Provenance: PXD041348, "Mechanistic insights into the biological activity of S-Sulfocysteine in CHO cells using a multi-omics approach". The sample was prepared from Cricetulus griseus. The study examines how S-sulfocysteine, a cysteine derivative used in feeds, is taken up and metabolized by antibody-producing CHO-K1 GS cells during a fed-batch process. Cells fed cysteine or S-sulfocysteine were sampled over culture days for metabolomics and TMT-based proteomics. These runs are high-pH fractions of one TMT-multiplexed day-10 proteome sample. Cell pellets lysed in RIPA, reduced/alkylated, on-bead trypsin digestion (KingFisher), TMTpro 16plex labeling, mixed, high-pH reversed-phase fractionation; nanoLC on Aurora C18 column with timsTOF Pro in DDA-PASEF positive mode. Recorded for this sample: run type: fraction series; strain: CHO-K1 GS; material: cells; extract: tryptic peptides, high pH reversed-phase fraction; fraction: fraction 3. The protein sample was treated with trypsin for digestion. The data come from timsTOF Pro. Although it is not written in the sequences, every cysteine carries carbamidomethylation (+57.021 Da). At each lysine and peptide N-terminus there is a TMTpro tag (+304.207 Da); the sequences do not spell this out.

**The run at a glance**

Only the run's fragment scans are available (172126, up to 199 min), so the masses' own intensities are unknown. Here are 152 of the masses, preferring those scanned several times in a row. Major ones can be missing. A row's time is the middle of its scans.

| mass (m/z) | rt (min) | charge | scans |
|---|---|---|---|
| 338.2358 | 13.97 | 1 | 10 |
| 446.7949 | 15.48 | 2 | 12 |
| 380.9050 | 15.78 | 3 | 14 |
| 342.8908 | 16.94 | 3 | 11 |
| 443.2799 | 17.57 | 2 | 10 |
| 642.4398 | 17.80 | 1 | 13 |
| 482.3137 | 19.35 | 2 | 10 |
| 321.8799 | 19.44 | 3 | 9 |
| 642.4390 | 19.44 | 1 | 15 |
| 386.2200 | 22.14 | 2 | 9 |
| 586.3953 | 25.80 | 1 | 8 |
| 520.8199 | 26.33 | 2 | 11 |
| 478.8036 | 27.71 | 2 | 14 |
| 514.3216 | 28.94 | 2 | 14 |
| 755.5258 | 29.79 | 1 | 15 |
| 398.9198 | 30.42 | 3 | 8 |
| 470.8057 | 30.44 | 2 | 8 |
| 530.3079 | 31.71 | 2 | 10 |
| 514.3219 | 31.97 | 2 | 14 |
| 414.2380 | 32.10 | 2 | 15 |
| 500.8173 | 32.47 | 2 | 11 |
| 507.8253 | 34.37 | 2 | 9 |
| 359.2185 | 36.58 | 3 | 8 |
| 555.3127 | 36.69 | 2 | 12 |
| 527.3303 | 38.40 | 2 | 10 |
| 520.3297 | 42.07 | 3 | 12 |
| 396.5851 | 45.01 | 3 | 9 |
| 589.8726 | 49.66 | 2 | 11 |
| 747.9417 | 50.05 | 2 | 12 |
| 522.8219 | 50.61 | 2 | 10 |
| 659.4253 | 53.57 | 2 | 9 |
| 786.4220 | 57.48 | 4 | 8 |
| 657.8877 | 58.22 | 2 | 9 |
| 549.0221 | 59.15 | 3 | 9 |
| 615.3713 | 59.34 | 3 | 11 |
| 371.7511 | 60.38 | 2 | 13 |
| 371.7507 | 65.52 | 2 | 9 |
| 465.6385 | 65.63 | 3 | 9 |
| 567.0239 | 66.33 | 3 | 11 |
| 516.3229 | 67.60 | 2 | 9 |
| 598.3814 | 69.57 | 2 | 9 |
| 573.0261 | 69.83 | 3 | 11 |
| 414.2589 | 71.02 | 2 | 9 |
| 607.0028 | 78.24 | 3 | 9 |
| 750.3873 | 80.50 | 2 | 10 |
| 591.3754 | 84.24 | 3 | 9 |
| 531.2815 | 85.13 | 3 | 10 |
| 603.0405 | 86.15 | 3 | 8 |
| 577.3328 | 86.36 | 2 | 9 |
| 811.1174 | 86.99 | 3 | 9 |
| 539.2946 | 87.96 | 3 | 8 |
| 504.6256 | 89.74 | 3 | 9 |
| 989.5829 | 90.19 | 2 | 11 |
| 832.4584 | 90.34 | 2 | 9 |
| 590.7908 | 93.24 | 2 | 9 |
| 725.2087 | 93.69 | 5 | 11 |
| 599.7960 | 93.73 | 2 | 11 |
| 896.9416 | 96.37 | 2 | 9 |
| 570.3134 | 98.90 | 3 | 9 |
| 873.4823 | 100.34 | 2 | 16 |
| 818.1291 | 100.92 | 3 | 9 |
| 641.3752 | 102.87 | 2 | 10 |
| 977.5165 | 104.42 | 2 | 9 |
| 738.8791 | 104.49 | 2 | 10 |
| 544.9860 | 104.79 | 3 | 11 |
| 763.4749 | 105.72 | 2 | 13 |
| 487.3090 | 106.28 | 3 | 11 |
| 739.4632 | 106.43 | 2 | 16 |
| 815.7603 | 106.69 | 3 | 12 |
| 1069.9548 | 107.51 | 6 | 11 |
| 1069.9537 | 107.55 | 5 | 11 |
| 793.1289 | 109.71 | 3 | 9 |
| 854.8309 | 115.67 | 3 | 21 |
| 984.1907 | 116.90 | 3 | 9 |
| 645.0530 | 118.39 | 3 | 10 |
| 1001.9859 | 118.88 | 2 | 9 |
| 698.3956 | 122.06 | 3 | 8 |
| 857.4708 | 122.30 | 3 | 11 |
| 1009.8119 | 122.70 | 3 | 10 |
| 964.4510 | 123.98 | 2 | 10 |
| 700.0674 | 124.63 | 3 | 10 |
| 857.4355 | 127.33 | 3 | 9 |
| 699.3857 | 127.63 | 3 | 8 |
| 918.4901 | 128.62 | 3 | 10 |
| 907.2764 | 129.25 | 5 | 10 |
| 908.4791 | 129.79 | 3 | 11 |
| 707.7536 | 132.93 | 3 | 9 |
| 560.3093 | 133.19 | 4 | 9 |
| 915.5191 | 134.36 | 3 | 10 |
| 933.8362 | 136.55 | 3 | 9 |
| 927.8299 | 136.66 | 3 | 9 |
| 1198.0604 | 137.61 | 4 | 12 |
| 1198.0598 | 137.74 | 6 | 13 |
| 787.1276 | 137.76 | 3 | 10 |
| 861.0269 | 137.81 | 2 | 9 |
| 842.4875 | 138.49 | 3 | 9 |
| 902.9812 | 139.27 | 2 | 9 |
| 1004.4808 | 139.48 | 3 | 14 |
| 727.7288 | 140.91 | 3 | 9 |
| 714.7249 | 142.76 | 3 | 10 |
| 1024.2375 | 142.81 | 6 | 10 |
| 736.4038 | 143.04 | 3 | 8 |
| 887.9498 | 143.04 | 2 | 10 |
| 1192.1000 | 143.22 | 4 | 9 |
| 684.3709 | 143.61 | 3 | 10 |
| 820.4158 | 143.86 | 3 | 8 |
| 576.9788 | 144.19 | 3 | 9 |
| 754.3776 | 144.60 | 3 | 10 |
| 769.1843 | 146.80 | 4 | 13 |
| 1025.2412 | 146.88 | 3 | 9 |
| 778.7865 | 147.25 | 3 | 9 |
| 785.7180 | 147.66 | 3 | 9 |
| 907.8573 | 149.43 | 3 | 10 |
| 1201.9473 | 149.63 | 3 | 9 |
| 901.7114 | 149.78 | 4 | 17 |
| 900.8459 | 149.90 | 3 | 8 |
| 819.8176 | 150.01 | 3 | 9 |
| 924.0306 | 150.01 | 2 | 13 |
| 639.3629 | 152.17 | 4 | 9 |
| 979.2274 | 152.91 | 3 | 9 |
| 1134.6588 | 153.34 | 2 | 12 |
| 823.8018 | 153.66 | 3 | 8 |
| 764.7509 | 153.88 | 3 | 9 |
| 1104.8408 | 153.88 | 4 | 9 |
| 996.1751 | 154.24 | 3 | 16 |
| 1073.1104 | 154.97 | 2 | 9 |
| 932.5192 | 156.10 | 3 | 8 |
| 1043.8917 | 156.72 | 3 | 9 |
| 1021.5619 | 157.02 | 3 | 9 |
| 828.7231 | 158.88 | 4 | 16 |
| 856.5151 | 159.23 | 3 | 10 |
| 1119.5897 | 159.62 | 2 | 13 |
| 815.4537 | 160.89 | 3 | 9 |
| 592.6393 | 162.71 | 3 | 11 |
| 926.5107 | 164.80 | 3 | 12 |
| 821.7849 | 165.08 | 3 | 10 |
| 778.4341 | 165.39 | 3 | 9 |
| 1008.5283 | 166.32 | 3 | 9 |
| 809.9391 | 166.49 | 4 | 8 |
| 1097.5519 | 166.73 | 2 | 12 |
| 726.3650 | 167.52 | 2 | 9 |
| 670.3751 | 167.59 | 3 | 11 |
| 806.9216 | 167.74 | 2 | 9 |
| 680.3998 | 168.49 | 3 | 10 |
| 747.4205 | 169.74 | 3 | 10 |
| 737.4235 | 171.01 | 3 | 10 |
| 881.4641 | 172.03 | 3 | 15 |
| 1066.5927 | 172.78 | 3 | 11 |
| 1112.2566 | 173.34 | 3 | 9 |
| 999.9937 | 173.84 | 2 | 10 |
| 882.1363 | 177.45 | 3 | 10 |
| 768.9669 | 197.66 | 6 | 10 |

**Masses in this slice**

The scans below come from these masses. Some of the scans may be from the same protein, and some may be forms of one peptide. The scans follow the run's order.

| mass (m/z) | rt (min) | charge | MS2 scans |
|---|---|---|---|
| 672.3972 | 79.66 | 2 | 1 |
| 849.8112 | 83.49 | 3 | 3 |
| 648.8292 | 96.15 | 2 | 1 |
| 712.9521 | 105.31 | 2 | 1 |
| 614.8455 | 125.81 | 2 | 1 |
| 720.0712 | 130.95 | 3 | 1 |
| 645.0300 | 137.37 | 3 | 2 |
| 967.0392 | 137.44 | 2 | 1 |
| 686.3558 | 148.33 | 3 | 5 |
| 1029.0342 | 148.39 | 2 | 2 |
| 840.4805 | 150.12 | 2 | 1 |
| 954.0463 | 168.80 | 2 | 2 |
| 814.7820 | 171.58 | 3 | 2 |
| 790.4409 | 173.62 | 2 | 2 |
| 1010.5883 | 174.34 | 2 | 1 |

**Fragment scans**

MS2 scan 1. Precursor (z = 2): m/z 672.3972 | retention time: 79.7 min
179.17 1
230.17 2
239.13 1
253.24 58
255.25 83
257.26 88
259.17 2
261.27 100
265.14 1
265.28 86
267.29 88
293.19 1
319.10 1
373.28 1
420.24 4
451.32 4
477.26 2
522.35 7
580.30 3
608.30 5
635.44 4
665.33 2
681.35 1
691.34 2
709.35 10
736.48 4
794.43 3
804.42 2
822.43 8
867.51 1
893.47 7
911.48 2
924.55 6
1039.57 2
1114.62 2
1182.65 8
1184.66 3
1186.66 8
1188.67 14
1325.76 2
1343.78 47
Proposed peptide: DGMTIAK (prob. 90%)
Fragment annotation:
- b1, 420.24
- y1, 451.32
- b2, 477.26
- y2, 522.35
- a3, 580.30
- b3, 608.30
- y3, 635.44
- a4, 681.35
- b4-H2O, 691.34
- b4, 709.35
- y4, 736.48
- a5, 794.43
- b5-H2O, 804.42
- b5, 822.43
- b6, 893.47
- y6, 924.55
- parent, 1343.78

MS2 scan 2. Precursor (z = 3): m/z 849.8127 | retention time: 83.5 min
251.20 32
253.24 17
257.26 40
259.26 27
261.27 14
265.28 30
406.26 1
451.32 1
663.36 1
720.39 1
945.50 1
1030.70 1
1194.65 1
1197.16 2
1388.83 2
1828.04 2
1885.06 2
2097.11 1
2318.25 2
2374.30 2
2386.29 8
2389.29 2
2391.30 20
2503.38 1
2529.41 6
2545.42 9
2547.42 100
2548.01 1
Proposed peptide: TEQGPQVDETQFKK (prob. 90%)
Fragment annotation:
- b1, 406.26
- y1, 451.32
- b3, 663.36
- b4, 720.39
- b6, 945.50
- y3, 1030.70
- y6, 1388.83
- y10, 1828.04
- y11, 1885.06
- b13, 2097.11
- parent, 2547.42

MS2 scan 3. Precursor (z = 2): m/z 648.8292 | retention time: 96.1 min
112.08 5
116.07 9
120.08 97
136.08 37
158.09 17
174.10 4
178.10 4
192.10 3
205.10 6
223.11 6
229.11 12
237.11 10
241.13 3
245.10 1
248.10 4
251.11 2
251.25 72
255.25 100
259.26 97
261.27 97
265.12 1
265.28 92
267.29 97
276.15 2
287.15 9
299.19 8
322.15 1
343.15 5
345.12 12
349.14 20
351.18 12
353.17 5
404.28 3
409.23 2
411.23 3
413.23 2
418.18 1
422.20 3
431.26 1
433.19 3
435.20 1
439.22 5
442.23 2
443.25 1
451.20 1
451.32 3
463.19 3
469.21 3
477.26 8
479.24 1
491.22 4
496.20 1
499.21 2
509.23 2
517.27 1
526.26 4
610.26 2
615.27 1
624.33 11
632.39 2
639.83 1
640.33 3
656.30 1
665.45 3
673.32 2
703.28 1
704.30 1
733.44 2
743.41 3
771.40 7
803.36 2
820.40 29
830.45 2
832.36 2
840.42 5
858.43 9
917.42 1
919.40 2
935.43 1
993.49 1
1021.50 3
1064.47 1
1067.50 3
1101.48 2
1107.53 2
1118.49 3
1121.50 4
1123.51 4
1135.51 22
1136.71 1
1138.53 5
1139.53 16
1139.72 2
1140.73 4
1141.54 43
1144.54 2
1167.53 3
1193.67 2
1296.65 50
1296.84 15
Proposed peptide: GDFFSYTR (prob. 85%)
Fragment annotation:
- imm. F, 120.08
- imm. Y, 136.08
- y1-NH3, 158.09
- y3-NH3, 422.20
- b2, 477.26
- int(FSYT), 499.21
- y4-NH3, 509.23
- y4, 526.26
- b3, 624.33
- parent-H2O++, 639.83
- parent-NH3++, 640.33
- y5-NH3, 656.30
- y5, 673.32
- a4, 743.41
- b4, 771.40
- y6-NH3, 803.36
- y6, 820.40
- b5-H2O, 840.42
- b5, 858.43
- y7-H2O, 917.42
- y7, 935.43
- b6, 1021.50
- parent, 1296.65

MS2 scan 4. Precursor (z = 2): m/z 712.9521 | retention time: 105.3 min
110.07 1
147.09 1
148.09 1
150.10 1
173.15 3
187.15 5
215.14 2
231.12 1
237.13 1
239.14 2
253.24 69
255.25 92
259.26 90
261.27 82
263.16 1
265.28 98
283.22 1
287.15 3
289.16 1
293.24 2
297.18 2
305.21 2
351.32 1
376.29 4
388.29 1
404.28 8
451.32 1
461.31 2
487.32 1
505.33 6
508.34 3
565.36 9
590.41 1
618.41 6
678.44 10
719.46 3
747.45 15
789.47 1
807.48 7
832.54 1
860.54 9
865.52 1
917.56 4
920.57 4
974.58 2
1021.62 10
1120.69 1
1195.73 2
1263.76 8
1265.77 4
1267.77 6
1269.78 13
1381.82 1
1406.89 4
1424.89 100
Proposed peptide: VTLELGGK (prob. 90%)
Fragment annotation:
- whole tag, 305.21
- a1, 376.29
- b1, 404.28
- y1, 451.32
- b2-H2O, 487.32
- b2, 505.33
- y2, 508.34
- y3, 565.36
- a3, 590.41
- b3, 618.41
- y4, 678.44
- a4, 719.46
- b4, 747.45
- y5-H2O, 789.47
- y5, 807.48
- a5, 832.54
- b5, 860.54
- b6, 917.56
- y6, 920.57
- b7, 974.58
- y7, 1021.62
- parent, 1424.89

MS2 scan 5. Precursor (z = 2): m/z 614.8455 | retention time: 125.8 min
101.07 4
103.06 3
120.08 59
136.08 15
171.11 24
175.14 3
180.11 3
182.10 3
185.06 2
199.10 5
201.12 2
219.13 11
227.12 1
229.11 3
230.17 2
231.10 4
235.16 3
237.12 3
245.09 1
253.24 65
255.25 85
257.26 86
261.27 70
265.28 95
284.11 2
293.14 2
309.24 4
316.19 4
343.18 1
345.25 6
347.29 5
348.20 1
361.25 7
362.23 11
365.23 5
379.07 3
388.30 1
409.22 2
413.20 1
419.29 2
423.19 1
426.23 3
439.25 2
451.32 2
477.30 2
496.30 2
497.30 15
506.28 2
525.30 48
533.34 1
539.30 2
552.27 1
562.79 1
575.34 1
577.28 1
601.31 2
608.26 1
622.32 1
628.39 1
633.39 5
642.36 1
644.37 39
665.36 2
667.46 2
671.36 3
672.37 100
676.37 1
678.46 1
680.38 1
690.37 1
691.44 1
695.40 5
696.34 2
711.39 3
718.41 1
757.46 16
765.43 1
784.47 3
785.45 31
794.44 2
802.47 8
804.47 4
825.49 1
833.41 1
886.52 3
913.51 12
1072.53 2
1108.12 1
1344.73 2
Proposed peptide: GYFIQPTV (prob. 98%)
Fragment annotation:
- imm. Q, 101.07
- imm. F, 120.08
- imm. Y, 136.08
- y2-H2O, 201.12
- y2, 219.13
- y3, 316.19
- b1, 362.23
- y4-H2O, 426.23
- a2, 497.30
- b2, 525.30
- a3, 644.37
- b3, 672.37
- a4, 757.46
- b4, 785.45
- b5, 913.51

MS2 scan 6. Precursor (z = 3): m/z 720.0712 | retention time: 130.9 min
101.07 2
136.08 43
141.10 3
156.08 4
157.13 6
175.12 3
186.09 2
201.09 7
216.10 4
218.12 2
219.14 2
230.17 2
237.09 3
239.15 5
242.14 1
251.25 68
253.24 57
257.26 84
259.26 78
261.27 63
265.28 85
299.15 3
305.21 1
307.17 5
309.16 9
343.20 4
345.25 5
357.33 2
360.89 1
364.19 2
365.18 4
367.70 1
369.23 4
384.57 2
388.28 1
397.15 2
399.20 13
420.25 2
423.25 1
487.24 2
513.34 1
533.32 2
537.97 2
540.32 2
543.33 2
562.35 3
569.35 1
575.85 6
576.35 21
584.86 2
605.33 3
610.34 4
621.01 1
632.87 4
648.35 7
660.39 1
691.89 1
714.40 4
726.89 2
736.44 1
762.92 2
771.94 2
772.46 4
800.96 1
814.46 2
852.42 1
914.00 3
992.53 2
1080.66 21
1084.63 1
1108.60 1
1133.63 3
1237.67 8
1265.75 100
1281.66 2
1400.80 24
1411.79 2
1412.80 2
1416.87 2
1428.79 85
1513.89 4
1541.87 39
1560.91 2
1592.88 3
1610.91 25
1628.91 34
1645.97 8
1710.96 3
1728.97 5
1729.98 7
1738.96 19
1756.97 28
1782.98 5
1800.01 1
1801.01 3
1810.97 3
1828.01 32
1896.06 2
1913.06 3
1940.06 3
Proposed peptide: DLDKANYLSQALQA (prob. 99%)
Fragment annotation:
- imm. Y, 136.08
- y2-NH3, 201.09
- int(SQ), 216.10
- whole tag, 305.21
- int(YLS), 364.19
- b1, 420.25
- b2, 533.32
- b5++, 576.35
- b3, 648.35
- parent-NH3+++, 714.40
- b8-NH3++, 762.92
- b4, 1080.66
- b6, 1265.75
- a7, 1400.80
- b7-NH3, 1411.79
- b7-NH3 isotope, 1412.80
- b7, 1428.79
- a8, 1513.89
- b8, 1541.87
- b9-H2O, 1610.91
- b9, 1628.91
- a10, 1728.97
- a10 isotope, 1729.98
- y13, 1738.96
- b10, 1756.97
- a11, 1800.01
- b11-NH3, 1810.97
- b11, 1828.01

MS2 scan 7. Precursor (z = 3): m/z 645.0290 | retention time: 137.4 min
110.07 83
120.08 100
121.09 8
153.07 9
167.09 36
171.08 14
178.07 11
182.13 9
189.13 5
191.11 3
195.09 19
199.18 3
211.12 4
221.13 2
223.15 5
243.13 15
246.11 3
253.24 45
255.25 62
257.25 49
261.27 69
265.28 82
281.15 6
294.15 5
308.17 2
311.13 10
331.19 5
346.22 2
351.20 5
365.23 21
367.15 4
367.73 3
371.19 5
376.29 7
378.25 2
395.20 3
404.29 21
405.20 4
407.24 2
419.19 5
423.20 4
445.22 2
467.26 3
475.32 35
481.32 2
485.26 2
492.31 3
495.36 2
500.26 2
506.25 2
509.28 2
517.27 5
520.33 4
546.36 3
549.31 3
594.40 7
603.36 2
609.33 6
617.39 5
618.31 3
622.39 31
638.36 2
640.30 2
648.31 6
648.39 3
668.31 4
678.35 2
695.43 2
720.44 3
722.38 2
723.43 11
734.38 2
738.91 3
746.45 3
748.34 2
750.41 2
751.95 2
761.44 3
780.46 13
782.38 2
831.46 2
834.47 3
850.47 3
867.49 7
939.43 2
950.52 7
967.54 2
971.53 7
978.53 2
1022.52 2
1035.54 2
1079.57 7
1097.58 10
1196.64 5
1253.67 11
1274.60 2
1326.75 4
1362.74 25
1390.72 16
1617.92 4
Proposed peptide: VAFTGSTEVGHLIQVA (prob. 99%)
Fragment annotation:
- imm. H, 110.07
- imm. F, 120.08
- imm. F isotope, 121.09
- int(GHL), 308.17
- a1, 376.29
- b1, 404.29
- int(VGHL), 407.24
- int(EVGH), 423.20
- b2, 475.32
- a3, 594.40
- b3, 622.39
- b4, 723.43
- b5, 780.46
- b6, 867.49
- b7-H2O, 950.52
- b8-H2O, 1079.57
- b8, 1097.58
- b9, 1196.64
- b10, 1253.67
- b11, 1390.72

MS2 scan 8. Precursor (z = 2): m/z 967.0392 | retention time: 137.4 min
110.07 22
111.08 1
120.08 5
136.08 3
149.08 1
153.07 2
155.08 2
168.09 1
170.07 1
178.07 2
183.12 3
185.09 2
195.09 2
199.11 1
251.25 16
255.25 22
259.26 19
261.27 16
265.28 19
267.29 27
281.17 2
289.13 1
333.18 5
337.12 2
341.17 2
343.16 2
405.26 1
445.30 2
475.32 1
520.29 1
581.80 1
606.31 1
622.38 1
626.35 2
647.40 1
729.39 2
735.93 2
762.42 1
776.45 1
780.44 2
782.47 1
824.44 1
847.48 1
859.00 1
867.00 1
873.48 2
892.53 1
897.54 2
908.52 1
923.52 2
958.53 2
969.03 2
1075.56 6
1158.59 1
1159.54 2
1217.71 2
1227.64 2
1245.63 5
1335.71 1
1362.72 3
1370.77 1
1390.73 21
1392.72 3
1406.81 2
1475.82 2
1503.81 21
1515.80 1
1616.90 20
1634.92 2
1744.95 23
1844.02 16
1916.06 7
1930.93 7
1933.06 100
Same neutral mass as scan 7, at another charge and at about the same time. Shared peaks include that scan's b2, b3, b5 and b11.
Proposed peptide: VAFTGSTEVGHLIQVA (prob. 95%)
Fragment annotation:
- imm. H, 110.07
- imm. H isotope, 111.08
- imm. F, 120.08
- b2, 475.32
- b3, 622.38
- b5, 780.44
- parent-NH3++, 958.53
- a11, 1362.72
- b11, 1390.73
- a12, 1475.82
- b12, 1503.81
- b13, 1616.90
- b14, 1744.95
- b15, 1844.02
- parent, 1933.06

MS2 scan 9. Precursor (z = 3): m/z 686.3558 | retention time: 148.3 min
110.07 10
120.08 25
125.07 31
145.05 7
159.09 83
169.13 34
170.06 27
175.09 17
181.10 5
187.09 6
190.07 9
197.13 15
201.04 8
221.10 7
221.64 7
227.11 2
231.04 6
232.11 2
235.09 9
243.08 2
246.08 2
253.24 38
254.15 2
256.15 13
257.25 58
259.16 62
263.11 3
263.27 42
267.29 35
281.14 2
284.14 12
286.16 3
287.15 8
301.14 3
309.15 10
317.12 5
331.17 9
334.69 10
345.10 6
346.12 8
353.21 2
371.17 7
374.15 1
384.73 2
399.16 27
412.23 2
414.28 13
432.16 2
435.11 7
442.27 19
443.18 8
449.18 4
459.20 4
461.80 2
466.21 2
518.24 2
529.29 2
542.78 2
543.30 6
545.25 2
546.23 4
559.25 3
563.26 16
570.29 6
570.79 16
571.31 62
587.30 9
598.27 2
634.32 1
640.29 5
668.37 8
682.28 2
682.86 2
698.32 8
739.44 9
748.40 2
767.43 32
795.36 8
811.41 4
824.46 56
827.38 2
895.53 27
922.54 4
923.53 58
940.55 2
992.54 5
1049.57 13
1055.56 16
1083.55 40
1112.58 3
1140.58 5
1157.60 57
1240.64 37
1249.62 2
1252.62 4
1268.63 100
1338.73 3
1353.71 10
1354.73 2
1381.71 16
Proposed peptide: HEPVGVCGQIIPWNF (prob. 99%)
Fragment annotation:
- imm. H, 110.07
- imm. F, 120.08
- imm. W, 159.09
- int(PV-CO), 169.13
- int(PV), 197.13
- b1++, 221.64
- int(PVG), 254.15
- int(PW-CO), 256.15
- y2-NH3, 263.11
- int(PW), 284.14
- b2++, 286.16
- int(GVC), 317.12
- b3++, 334.69
- int(CGQ), 346.12
- int(GVCG), 374.15
- a1, 414.28
- b1, 442.27
- y3-NH3, 449.18
- int(CGQI), 459.20
- y3, 466.21
- y4-NH3, 546.23
- y4, 563.26
- b8++, 570.79
- b2, 571.31
- b3, 668.37
- b10-NH3++, 682.86
- a4, 739.44
- b4, 767.43
- b5, 824.46
- a6, 895.53
- b6, 923.53
- a7, 1055.56
- b7, 1083.55
- a8, 1112.58
- b8, 1140.58
- a9, 1240.64
- b9, 1268.63
- b10, 1381.71

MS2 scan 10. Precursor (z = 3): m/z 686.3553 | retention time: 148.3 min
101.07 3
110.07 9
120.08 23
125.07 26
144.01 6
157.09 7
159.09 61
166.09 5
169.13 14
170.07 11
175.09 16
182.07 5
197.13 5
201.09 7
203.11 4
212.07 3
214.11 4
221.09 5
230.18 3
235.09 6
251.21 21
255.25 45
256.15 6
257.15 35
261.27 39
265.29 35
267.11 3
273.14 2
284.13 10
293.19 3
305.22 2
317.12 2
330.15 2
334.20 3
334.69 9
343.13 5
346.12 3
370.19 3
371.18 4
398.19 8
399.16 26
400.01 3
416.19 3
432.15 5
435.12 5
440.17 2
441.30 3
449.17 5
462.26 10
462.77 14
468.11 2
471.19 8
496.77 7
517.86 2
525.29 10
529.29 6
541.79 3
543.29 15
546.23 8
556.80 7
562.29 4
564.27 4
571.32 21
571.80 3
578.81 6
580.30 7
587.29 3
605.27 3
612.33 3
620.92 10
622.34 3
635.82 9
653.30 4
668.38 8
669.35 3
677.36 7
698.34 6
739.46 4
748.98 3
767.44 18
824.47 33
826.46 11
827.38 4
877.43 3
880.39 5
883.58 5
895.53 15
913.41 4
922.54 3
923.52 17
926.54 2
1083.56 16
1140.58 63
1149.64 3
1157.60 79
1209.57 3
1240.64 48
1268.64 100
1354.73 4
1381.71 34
The same precursor as scan 9 and at about the same time. The peaks in common include that scan's b3++, b4, b5, b6, b7, b8, b9 and b10.
Proposed peptide: HEPVGVCGQIIPWNF (prob. 99%)
Fragment annotation:
- imm. Q, 101.07
- imm. F, 120.08
- imm. W, 159.09
- y1, 166.09
- whole tag, 305.22
- b3++, 334.69
- y3-NH3, 449.17
- b6++, 462.26
- y4-NH3, 546.23
- b2, 571.32
- b3, 668.38
- b4, 767.44
- b5, 824.47
- a6, 895.53
- b6, 923.52
- b7, 1083.56
- b8, 1140.58
- a9, 1240.64
- b9, 1268.64
- b10, 1381.71

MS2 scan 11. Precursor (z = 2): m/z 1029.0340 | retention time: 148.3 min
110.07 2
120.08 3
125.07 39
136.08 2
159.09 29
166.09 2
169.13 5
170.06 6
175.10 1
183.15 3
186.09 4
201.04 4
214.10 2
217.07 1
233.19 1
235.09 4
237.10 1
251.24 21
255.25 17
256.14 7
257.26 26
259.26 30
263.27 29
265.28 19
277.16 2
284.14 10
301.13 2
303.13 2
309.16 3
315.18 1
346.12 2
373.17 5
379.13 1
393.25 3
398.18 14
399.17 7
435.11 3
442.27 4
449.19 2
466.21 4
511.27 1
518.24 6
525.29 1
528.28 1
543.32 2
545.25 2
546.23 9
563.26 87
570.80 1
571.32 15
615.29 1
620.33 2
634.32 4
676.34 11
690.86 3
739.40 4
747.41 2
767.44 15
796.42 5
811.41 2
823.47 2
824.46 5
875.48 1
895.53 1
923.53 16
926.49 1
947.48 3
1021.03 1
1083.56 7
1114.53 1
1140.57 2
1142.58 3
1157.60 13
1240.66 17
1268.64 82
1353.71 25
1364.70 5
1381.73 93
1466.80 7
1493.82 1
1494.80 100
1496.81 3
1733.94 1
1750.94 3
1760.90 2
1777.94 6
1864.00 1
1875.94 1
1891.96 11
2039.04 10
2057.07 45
The same neutral mass as scan 9, at another charge and at about the same time. Shared peaks include scan 9's b5, b6, b7, b8, b8++, b9, b10 and y4.
Proposed peptide: HEPVGVCGQIIPWNF (prob. 99%)
Fragment annotation:
- imm. H, 110.07
- imm. F, 120.08
- imm. W, 159.09
- y1, 166.09
- int(GQ), 186.09
- int(CGQ), 346.12
- int(PWN), 398.18
- b1, 442.27
- y3-NH3, 449.19
- a2, 543.32
- y4-H2O, 545.25
- y4-NH3, 546.23
- y4, 563.26
- b8++, 570.80
- b2, 571.32
- y5, 676.34
- b4, 767.44
- b5, 824.46
- a6, 895.53
- b6, 923.53
- b7, 1083.56
- b8, 1140.57
- b9, 1268.64
- b10-NH3, 1364.70
- b10, 1381.73
- b11, 1494.80
- b13-NH3, 1760.90
- b13, 1777.94
- parent, 2057.07

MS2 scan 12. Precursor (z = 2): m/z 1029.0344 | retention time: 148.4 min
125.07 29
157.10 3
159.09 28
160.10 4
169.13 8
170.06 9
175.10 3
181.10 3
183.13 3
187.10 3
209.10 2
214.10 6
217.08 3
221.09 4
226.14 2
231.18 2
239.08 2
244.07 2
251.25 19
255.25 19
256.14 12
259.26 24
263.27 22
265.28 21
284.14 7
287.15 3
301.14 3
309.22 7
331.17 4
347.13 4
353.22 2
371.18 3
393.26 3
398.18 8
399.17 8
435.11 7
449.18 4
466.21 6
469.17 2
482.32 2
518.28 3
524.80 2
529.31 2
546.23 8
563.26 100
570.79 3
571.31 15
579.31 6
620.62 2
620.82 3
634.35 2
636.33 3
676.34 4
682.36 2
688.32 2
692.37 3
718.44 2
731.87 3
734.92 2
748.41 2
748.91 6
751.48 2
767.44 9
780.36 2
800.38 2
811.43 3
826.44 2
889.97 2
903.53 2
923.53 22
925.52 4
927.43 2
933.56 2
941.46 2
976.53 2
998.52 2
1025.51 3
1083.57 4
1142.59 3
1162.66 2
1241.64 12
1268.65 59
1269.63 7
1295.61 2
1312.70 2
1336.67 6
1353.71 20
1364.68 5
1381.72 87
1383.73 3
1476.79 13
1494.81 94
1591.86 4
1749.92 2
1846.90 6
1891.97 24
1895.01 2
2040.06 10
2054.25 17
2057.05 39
Same precursor as scan 11 and at about the same time. Recurring here: scan 11's b6, b7, b8++, b9, b10, b11, y4 and y5.
Proposed peptide: HEPVGVCGQIIPWNF (prob. 99%)
Fragment annotation:
- imm. W, 159.09
- int(PW-CO), 256.14
- int(PW), 284.14
- int(PVGV), 353.22
- int(PWN), 398.18
- y3-NH3, 449.18
- y3, 466.21
- y4-NH3, 546.23
- y4, 563.26
- b8++, 570.79
- b2, 571.31
- y5, 676.34
- b10-H2O++, 682.36
- b4, 767.44
- b6, 923.53
- b7, 1083.57
- b9, 1268.65
- b10-NH3, 1364.68
- b10, 1381.72
- b11-H2O, 1476.79
- b11, 1494.81
- b12, 1591.86
- b14, 1891.97
- parent, 2057.05

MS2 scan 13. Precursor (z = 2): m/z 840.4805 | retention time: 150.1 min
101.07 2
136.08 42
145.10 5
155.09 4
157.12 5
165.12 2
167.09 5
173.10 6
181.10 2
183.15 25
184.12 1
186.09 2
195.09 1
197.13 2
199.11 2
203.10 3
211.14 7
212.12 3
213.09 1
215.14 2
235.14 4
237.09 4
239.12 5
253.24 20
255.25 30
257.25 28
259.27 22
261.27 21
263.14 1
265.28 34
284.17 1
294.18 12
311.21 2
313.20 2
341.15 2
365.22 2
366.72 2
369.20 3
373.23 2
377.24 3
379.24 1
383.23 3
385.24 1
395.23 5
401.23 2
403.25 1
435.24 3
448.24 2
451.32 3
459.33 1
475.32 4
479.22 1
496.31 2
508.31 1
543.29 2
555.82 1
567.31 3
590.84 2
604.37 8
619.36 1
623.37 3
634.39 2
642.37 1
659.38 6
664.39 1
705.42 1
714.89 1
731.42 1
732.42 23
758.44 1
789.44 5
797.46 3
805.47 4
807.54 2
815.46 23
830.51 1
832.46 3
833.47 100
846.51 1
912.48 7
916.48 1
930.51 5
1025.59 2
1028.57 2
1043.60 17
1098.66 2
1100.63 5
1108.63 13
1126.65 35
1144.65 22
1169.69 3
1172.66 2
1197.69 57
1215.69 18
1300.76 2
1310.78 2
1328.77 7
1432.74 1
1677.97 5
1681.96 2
Proposed peptide: VAEQTPLTALYVA (prob. 99%)
Fragment annotation:
- imm. Q, 101.07
- imm. Y, 136.08
- int(PL-CO), 183.15
- int(LT-H2O), 197.13
- int(TP), 199.11
- int(PL), 211.14
- int(LT), 215.14
- int(PLTA), 383.23
- b2, 475.32
- int(PLTAL), 496.31
- b3, 604.37
- b4, 732.42
- a5, 805.47
- b5-H2O, 815.46
- b5, 833.47
- b6, 930.51
- b7-H2O, 1025.59
- b7, 1043.60
- b8-H2O, 1126.65
- b8, 1144.65
- b9-H2O, 1197.69
- b9, 1215.69
- b10, 1328.77

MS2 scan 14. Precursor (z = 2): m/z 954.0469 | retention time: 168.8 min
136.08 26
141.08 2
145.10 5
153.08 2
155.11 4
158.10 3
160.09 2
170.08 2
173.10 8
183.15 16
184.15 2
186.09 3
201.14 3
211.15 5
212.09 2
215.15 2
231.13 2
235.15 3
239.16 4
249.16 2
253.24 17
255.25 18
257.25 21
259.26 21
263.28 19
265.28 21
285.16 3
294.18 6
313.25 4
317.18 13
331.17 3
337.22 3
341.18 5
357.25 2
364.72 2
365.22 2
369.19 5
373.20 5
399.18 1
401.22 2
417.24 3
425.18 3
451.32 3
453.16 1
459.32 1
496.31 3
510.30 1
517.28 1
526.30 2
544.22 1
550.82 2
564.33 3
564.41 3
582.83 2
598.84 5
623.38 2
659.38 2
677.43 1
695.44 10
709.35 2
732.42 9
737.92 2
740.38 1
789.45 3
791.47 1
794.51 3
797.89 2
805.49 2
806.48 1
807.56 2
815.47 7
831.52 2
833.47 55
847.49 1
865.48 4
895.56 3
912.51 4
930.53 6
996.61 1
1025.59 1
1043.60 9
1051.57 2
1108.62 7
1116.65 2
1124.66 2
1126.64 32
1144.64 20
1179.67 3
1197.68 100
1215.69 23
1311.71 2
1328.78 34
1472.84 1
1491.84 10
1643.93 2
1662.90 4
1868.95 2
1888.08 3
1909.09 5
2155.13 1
Against scan 13, the neutral mass is about 227.13 Da heavier. Recurring here: that scan's b4, b5, b6, b7, b8, b9 and b10.
Proposed peptide: VAEQTPLTALYVANL (prob. 99%)
Fragment annotation:
- imm. Y, 136.08
- int(PL-CO), 183.15
- int(PL), 211.15
- int(VAN), 285.16
- y3, 317.18
- int(PLTAL), 496.31
- int(PLTALY), 659.38
- b4, 732.42
- b5-H2O, 815.47
- b5, 833.47
- b6-H2O, 912.51
- b6, 930.53
- b7-H2O, 1025.59
- b7, 1043.60
- b8-H2O, 1126.64
- b8, 1144.64
- b9-H2O, 1197.68
- b9, 1215.69
- b10, 1328.78
- b11, 1491.84
- b13-H2O, 1643.93

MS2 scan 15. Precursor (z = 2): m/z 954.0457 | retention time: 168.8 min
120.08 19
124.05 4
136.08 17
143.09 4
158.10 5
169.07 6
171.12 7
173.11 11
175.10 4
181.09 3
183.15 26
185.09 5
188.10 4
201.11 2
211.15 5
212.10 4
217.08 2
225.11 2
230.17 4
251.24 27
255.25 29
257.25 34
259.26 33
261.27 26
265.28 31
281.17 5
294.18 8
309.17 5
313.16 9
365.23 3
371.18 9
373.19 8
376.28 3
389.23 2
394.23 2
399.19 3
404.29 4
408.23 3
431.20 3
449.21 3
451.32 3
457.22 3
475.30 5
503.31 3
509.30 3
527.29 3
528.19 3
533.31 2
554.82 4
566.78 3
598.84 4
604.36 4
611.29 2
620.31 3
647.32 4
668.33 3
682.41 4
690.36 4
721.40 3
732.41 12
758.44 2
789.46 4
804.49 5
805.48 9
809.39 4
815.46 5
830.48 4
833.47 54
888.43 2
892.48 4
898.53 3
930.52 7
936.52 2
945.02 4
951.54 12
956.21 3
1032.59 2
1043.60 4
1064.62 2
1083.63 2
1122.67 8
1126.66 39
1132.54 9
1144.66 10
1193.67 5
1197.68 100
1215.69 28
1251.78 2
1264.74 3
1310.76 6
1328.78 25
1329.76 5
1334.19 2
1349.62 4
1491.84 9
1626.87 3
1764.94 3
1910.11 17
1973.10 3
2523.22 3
The same precursor as scan 14 and at about the same time. Shared peaks include that scan's b4, b5, b6, b7, b8, b9, b10 and b11.
Proposed peptide: VAEQTPLTALYVANL (prob. 99%)
Fragment annotation:
- imm. Y, 136.08
- b1, 404.29
- b3, 604.36
- b4, 732.41
- b5-H2O, 815.46
- b5, 833.47
- b6, 930.52
- b7, 1043.60
- b8-H2O, 1126.66
- b8, 1144.66
- b9-H2O, 1197.68
- b9, 1215.69
- b10-H2O, 1310.76
- b10, 1328.78
- b11, 1491.84

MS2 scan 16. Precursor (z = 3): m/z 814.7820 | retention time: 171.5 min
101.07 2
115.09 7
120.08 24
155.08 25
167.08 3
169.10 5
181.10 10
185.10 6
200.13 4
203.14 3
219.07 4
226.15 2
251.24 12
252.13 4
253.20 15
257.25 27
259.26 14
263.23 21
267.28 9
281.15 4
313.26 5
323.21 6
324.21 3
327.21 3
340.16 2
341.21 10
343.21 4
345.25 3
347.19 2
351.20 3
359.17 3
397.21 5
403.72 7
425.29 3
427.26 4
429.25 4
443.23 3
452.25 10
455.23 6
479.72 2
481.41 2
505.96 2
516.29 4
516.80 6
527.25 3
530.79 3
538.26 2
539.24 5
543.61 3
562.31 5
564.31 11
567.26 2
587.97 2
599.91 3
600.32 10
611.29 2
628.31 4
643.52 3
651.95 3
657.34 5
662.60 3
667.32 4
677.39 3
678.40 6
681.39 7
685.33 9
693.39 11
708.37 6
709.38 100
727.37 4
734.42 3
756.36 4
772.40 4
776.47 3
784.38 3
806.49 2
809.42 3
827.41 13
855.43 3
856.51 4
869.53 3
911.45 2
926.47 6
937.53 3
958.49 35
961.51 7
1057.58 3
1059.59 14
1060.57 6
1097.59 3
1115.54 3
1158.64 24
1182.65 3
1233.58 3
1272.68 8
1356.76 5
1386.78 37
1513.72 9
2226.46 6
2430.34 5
Proposed peptide: EAGFPPGVVNIVPGFGPTAGAAI (prob. 90%)
Fragment annotation:
- imm. F, 120.08
- y2, 203.14
- int(PPG), 252.13
- int(PPGV), 351.20
- int(PGFG), 359.17
- b3, 562.31
- int(PPGVVN), 564.31
- y7, 600.32
- y8, 657.34
- b4, 709.38
- y11, 958.49
- y12, 1057.58
- b8, 1059.59
- b9, 1158.64
- b10, 1272.68

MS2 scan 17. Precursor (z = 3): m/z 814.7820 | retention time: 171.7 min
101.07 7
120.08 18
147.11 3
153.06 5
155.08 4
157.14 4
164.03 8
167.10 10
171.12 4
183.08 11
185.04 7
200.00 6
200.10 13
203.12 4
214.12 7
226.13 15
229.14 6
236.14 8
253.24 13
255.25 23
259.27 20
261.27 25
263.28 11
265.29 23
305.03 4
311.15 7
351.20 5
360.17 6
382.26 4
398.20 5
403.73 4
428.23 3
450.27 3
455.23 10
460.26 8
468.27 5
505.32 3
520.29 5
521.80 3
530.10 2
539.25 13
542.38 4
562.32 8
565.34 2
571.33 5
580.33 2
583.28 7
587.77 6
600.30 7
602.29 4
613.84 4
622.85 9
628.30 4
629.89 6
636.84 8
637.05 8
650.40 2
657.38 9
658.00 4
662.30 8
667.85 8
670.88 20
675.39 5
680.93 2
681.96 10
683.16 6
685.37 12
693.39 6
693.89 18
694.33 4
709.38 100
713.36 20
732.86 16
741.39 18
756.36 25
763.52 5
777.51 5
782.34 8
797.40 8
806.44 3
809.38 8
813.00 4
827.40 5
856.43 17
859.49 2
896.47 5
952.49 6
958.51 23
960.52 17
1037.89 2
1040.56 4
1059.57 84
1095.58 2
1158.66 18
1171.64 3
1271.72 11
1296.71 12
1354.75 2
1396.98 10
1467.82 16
The same precursor as scan 16 and at about the same time. Recurring here: that scan's b3, b4, b8, b9 and y11.
Proposed peptide: EAGFPPGVVNIVPGFGPTAGAAI (prob. 90%)
Fragment annotation:
- imm. F, 120.08
- int(PPGV), 351.20
- int(PTAGA), 398.20
- b3, 562.32
- b4, 709.38
- b5, 806.44
- y11, 958.51
- b7, 960.52
- b8, 1059.57
- b9, 1158.66
- b12-NH3, 1467.82

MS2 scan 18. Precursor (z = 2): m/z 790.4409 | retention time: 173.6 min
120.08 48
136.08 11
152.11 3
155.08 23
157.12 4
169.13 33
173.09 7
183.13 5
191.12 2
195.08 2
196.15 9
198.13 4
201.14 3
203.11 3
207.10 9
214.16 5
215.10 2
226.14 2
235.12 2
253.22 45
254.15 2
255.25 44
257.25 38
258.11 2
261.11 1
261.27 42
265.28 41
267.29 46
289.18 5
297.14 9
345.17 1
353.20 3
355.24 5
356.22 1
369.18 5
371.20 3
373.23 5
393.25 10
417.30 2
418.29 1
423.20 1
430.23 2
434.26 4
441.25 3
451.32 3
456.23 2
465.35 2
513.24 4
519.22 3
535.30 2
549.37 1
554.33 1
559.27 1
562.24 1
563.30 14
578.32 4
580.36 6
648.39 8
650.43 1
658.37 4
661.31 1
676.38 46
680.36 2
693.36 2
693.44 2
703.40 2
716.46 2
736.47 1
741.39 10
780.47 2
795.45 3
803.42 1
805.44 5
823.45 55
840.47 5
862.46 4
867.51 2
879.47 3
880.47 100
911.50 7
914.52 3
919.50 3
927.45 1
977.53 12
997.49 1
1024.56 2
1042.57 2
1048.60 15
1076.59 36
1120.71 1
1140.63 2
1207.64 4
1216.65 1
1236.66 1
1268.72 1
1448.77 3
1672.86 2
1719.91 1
Proposed peptide: EEIFGPVMQIL (prob. 99%)
Fragment annotation:
- imm. F, 120.08
- y3-NH3, 356.22
- b1, 434.26
- a2, 535.30
- b2, 563.30
- a3, 648.39
- b3-H2O, 658.37
- b3, 676.38
- a4, 795.45
- b4-H2O, 805.44
- b4, 823.45
- b5-H2O, 862.46
- b5, 880.47
- b6, 977.53
- a7, 1048.60
- b7, 1076.59
- b8, 1207.64
- b10, 1448.77

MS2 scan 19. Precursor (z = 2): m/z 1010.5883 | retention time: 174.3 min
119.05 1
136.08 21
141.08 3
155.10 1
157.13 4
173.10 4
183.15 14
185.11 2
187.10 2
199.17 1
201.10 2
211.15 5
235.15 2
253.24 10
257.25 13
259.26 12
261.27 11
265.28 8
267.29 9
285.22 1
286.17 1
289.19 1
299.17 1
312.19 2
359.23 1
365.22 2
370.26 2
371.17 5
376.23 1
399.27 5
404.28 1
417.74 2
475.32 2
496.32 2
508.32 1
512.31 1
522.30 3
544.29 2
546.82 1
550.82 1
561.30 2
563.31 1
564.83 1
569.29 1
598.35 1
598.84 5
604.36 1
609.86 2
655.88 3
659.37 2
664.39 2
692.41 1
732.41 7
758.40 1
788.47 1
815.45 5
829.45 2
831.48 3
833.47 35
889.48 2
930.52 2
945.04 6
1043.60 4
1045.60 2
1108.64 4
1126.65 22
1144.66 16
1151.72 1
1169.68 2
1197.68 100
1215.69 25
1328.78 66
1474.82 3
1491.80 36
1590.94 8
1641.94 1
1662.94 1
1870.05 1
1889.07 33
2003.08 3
Against scan 14, this peptide measures about 113.08 Da heavier. The peaks in common include scan 14's b4, b5, b6, b7, b8, b9 and b10.
Proposed peptide: VAEQTPLTALYVANLI (prob. 99%)
Fragment annotation:
- imm. Y, 136.08
- int(LTA), 286.17
- int(ANL), 299.17
- int(TPL), 312.19
- y3, 359.23
- b1, 404.28
- b2, 475.32
- int(PLTAL), 496.32
- y5-NH3, 512.31
- b3, 604.36
- int(PLTALY), 659.37
- y6, 692.41
- b4, 732.41
- b5-H2O, 815.45
- b5, 833.47
- b6, 930.52
- b7, 1043.60
- b8-H2O, 1126.65
- b8, 1144.66
- y11-H2O, 1169.68
- b9-H2O, 1197.68
- b9, 1215.69
- b10, 1328.78
- b11-NH3, 1474.82
- b15, 1889.07

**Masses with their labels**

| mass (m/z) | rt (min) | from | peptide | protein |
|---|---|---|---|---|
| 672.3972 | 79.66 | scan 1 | DGMTIAK | aldehyde dehydrogenase (NAD(+)) (A0A061IA65) |
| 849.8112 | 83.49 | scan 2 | TEQGPQVDETQFKK | aldehyde dehydrogenase (NAD(+)) (A0A061IA65) |
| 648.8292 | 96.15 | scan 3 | GDFFSYTR | aldehyde dehydrogenase (NAD(+)) (A0A061IA65) |
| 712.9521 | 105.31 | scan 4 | VTLELGGK | aldehyde dehydrogenase (NAD(+)) (A0A061IA65) |
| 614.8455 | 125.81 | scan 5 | GYFIQPTV | aldehyde dehydrogenase (NAD(+)) (A0A061IA65) |
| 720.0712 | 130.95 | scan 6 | DLDKANYLSQALQA | aldehyde dehydrogenase (NAD(+)) (A0A061IA65) |
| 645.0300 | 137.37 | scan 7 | VAFTGSTEVGHLIQVA | aldehyde dehydrogenase (NAD(+)) (A0A061IA65) |
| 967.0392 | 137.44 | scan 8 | VAFTGSTEVGHLIQVA | aldehyde dehydrogenase (NAD(+)) (A0A061IA65) |
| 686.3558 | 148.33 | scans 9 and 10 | HEPVGVCGQIIPWNF | aldehyde dehydrogenase (NAD(+)) (A0A061IA65) |
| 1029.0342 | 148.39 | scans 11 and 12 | HEPVGVCGQIIPWNF | aldehyde dehydrogenase (NAD(+)) (A0A061IA65) |
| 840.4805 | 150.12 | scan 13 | VAEQTPLTALYVA | aldehyde dehydrogenase (NAD(+)) (A0A061IA65) |
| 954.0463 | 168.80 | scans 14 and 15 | VAEQTPLTALYVANL | aldehyde dehydrogenase (NAD(+)) (A0A061IA65) |
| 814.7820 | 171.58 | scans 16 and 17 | EAGFPPGVVNIVPGFGPTAGAAI | aldehyde dehydrogenase (NAD(+)) (A0A061IA65) |
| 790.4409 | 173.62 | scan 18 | EEIFGPVMQIL | aldehyde dehydrogenase (NAD(+)) (A0A061IA65) |
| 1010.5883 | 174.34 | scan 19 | VAEQTPLTALYVANLI | aldehyde dehydrogenase (NAD(+)) (A0A061IA65) |

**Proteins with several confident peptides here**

- Scans 1, 2, 3, 4, 5, 6, 7, 8, 9, 10, 11, 12, 13, 14, 15, 16, 17, 18 and 19: 13 peptides of aldehyde dehydrogenase (NAD(+)) (H671_4g11405, A0A061IA65). These scans cover residues 1114-1136, 1159-1174, 1176-1198, 1207-1222, 1231-1238, 1305-1318, 1344-1351, 1357-1374 and 1401-1414 of its 2661 residues.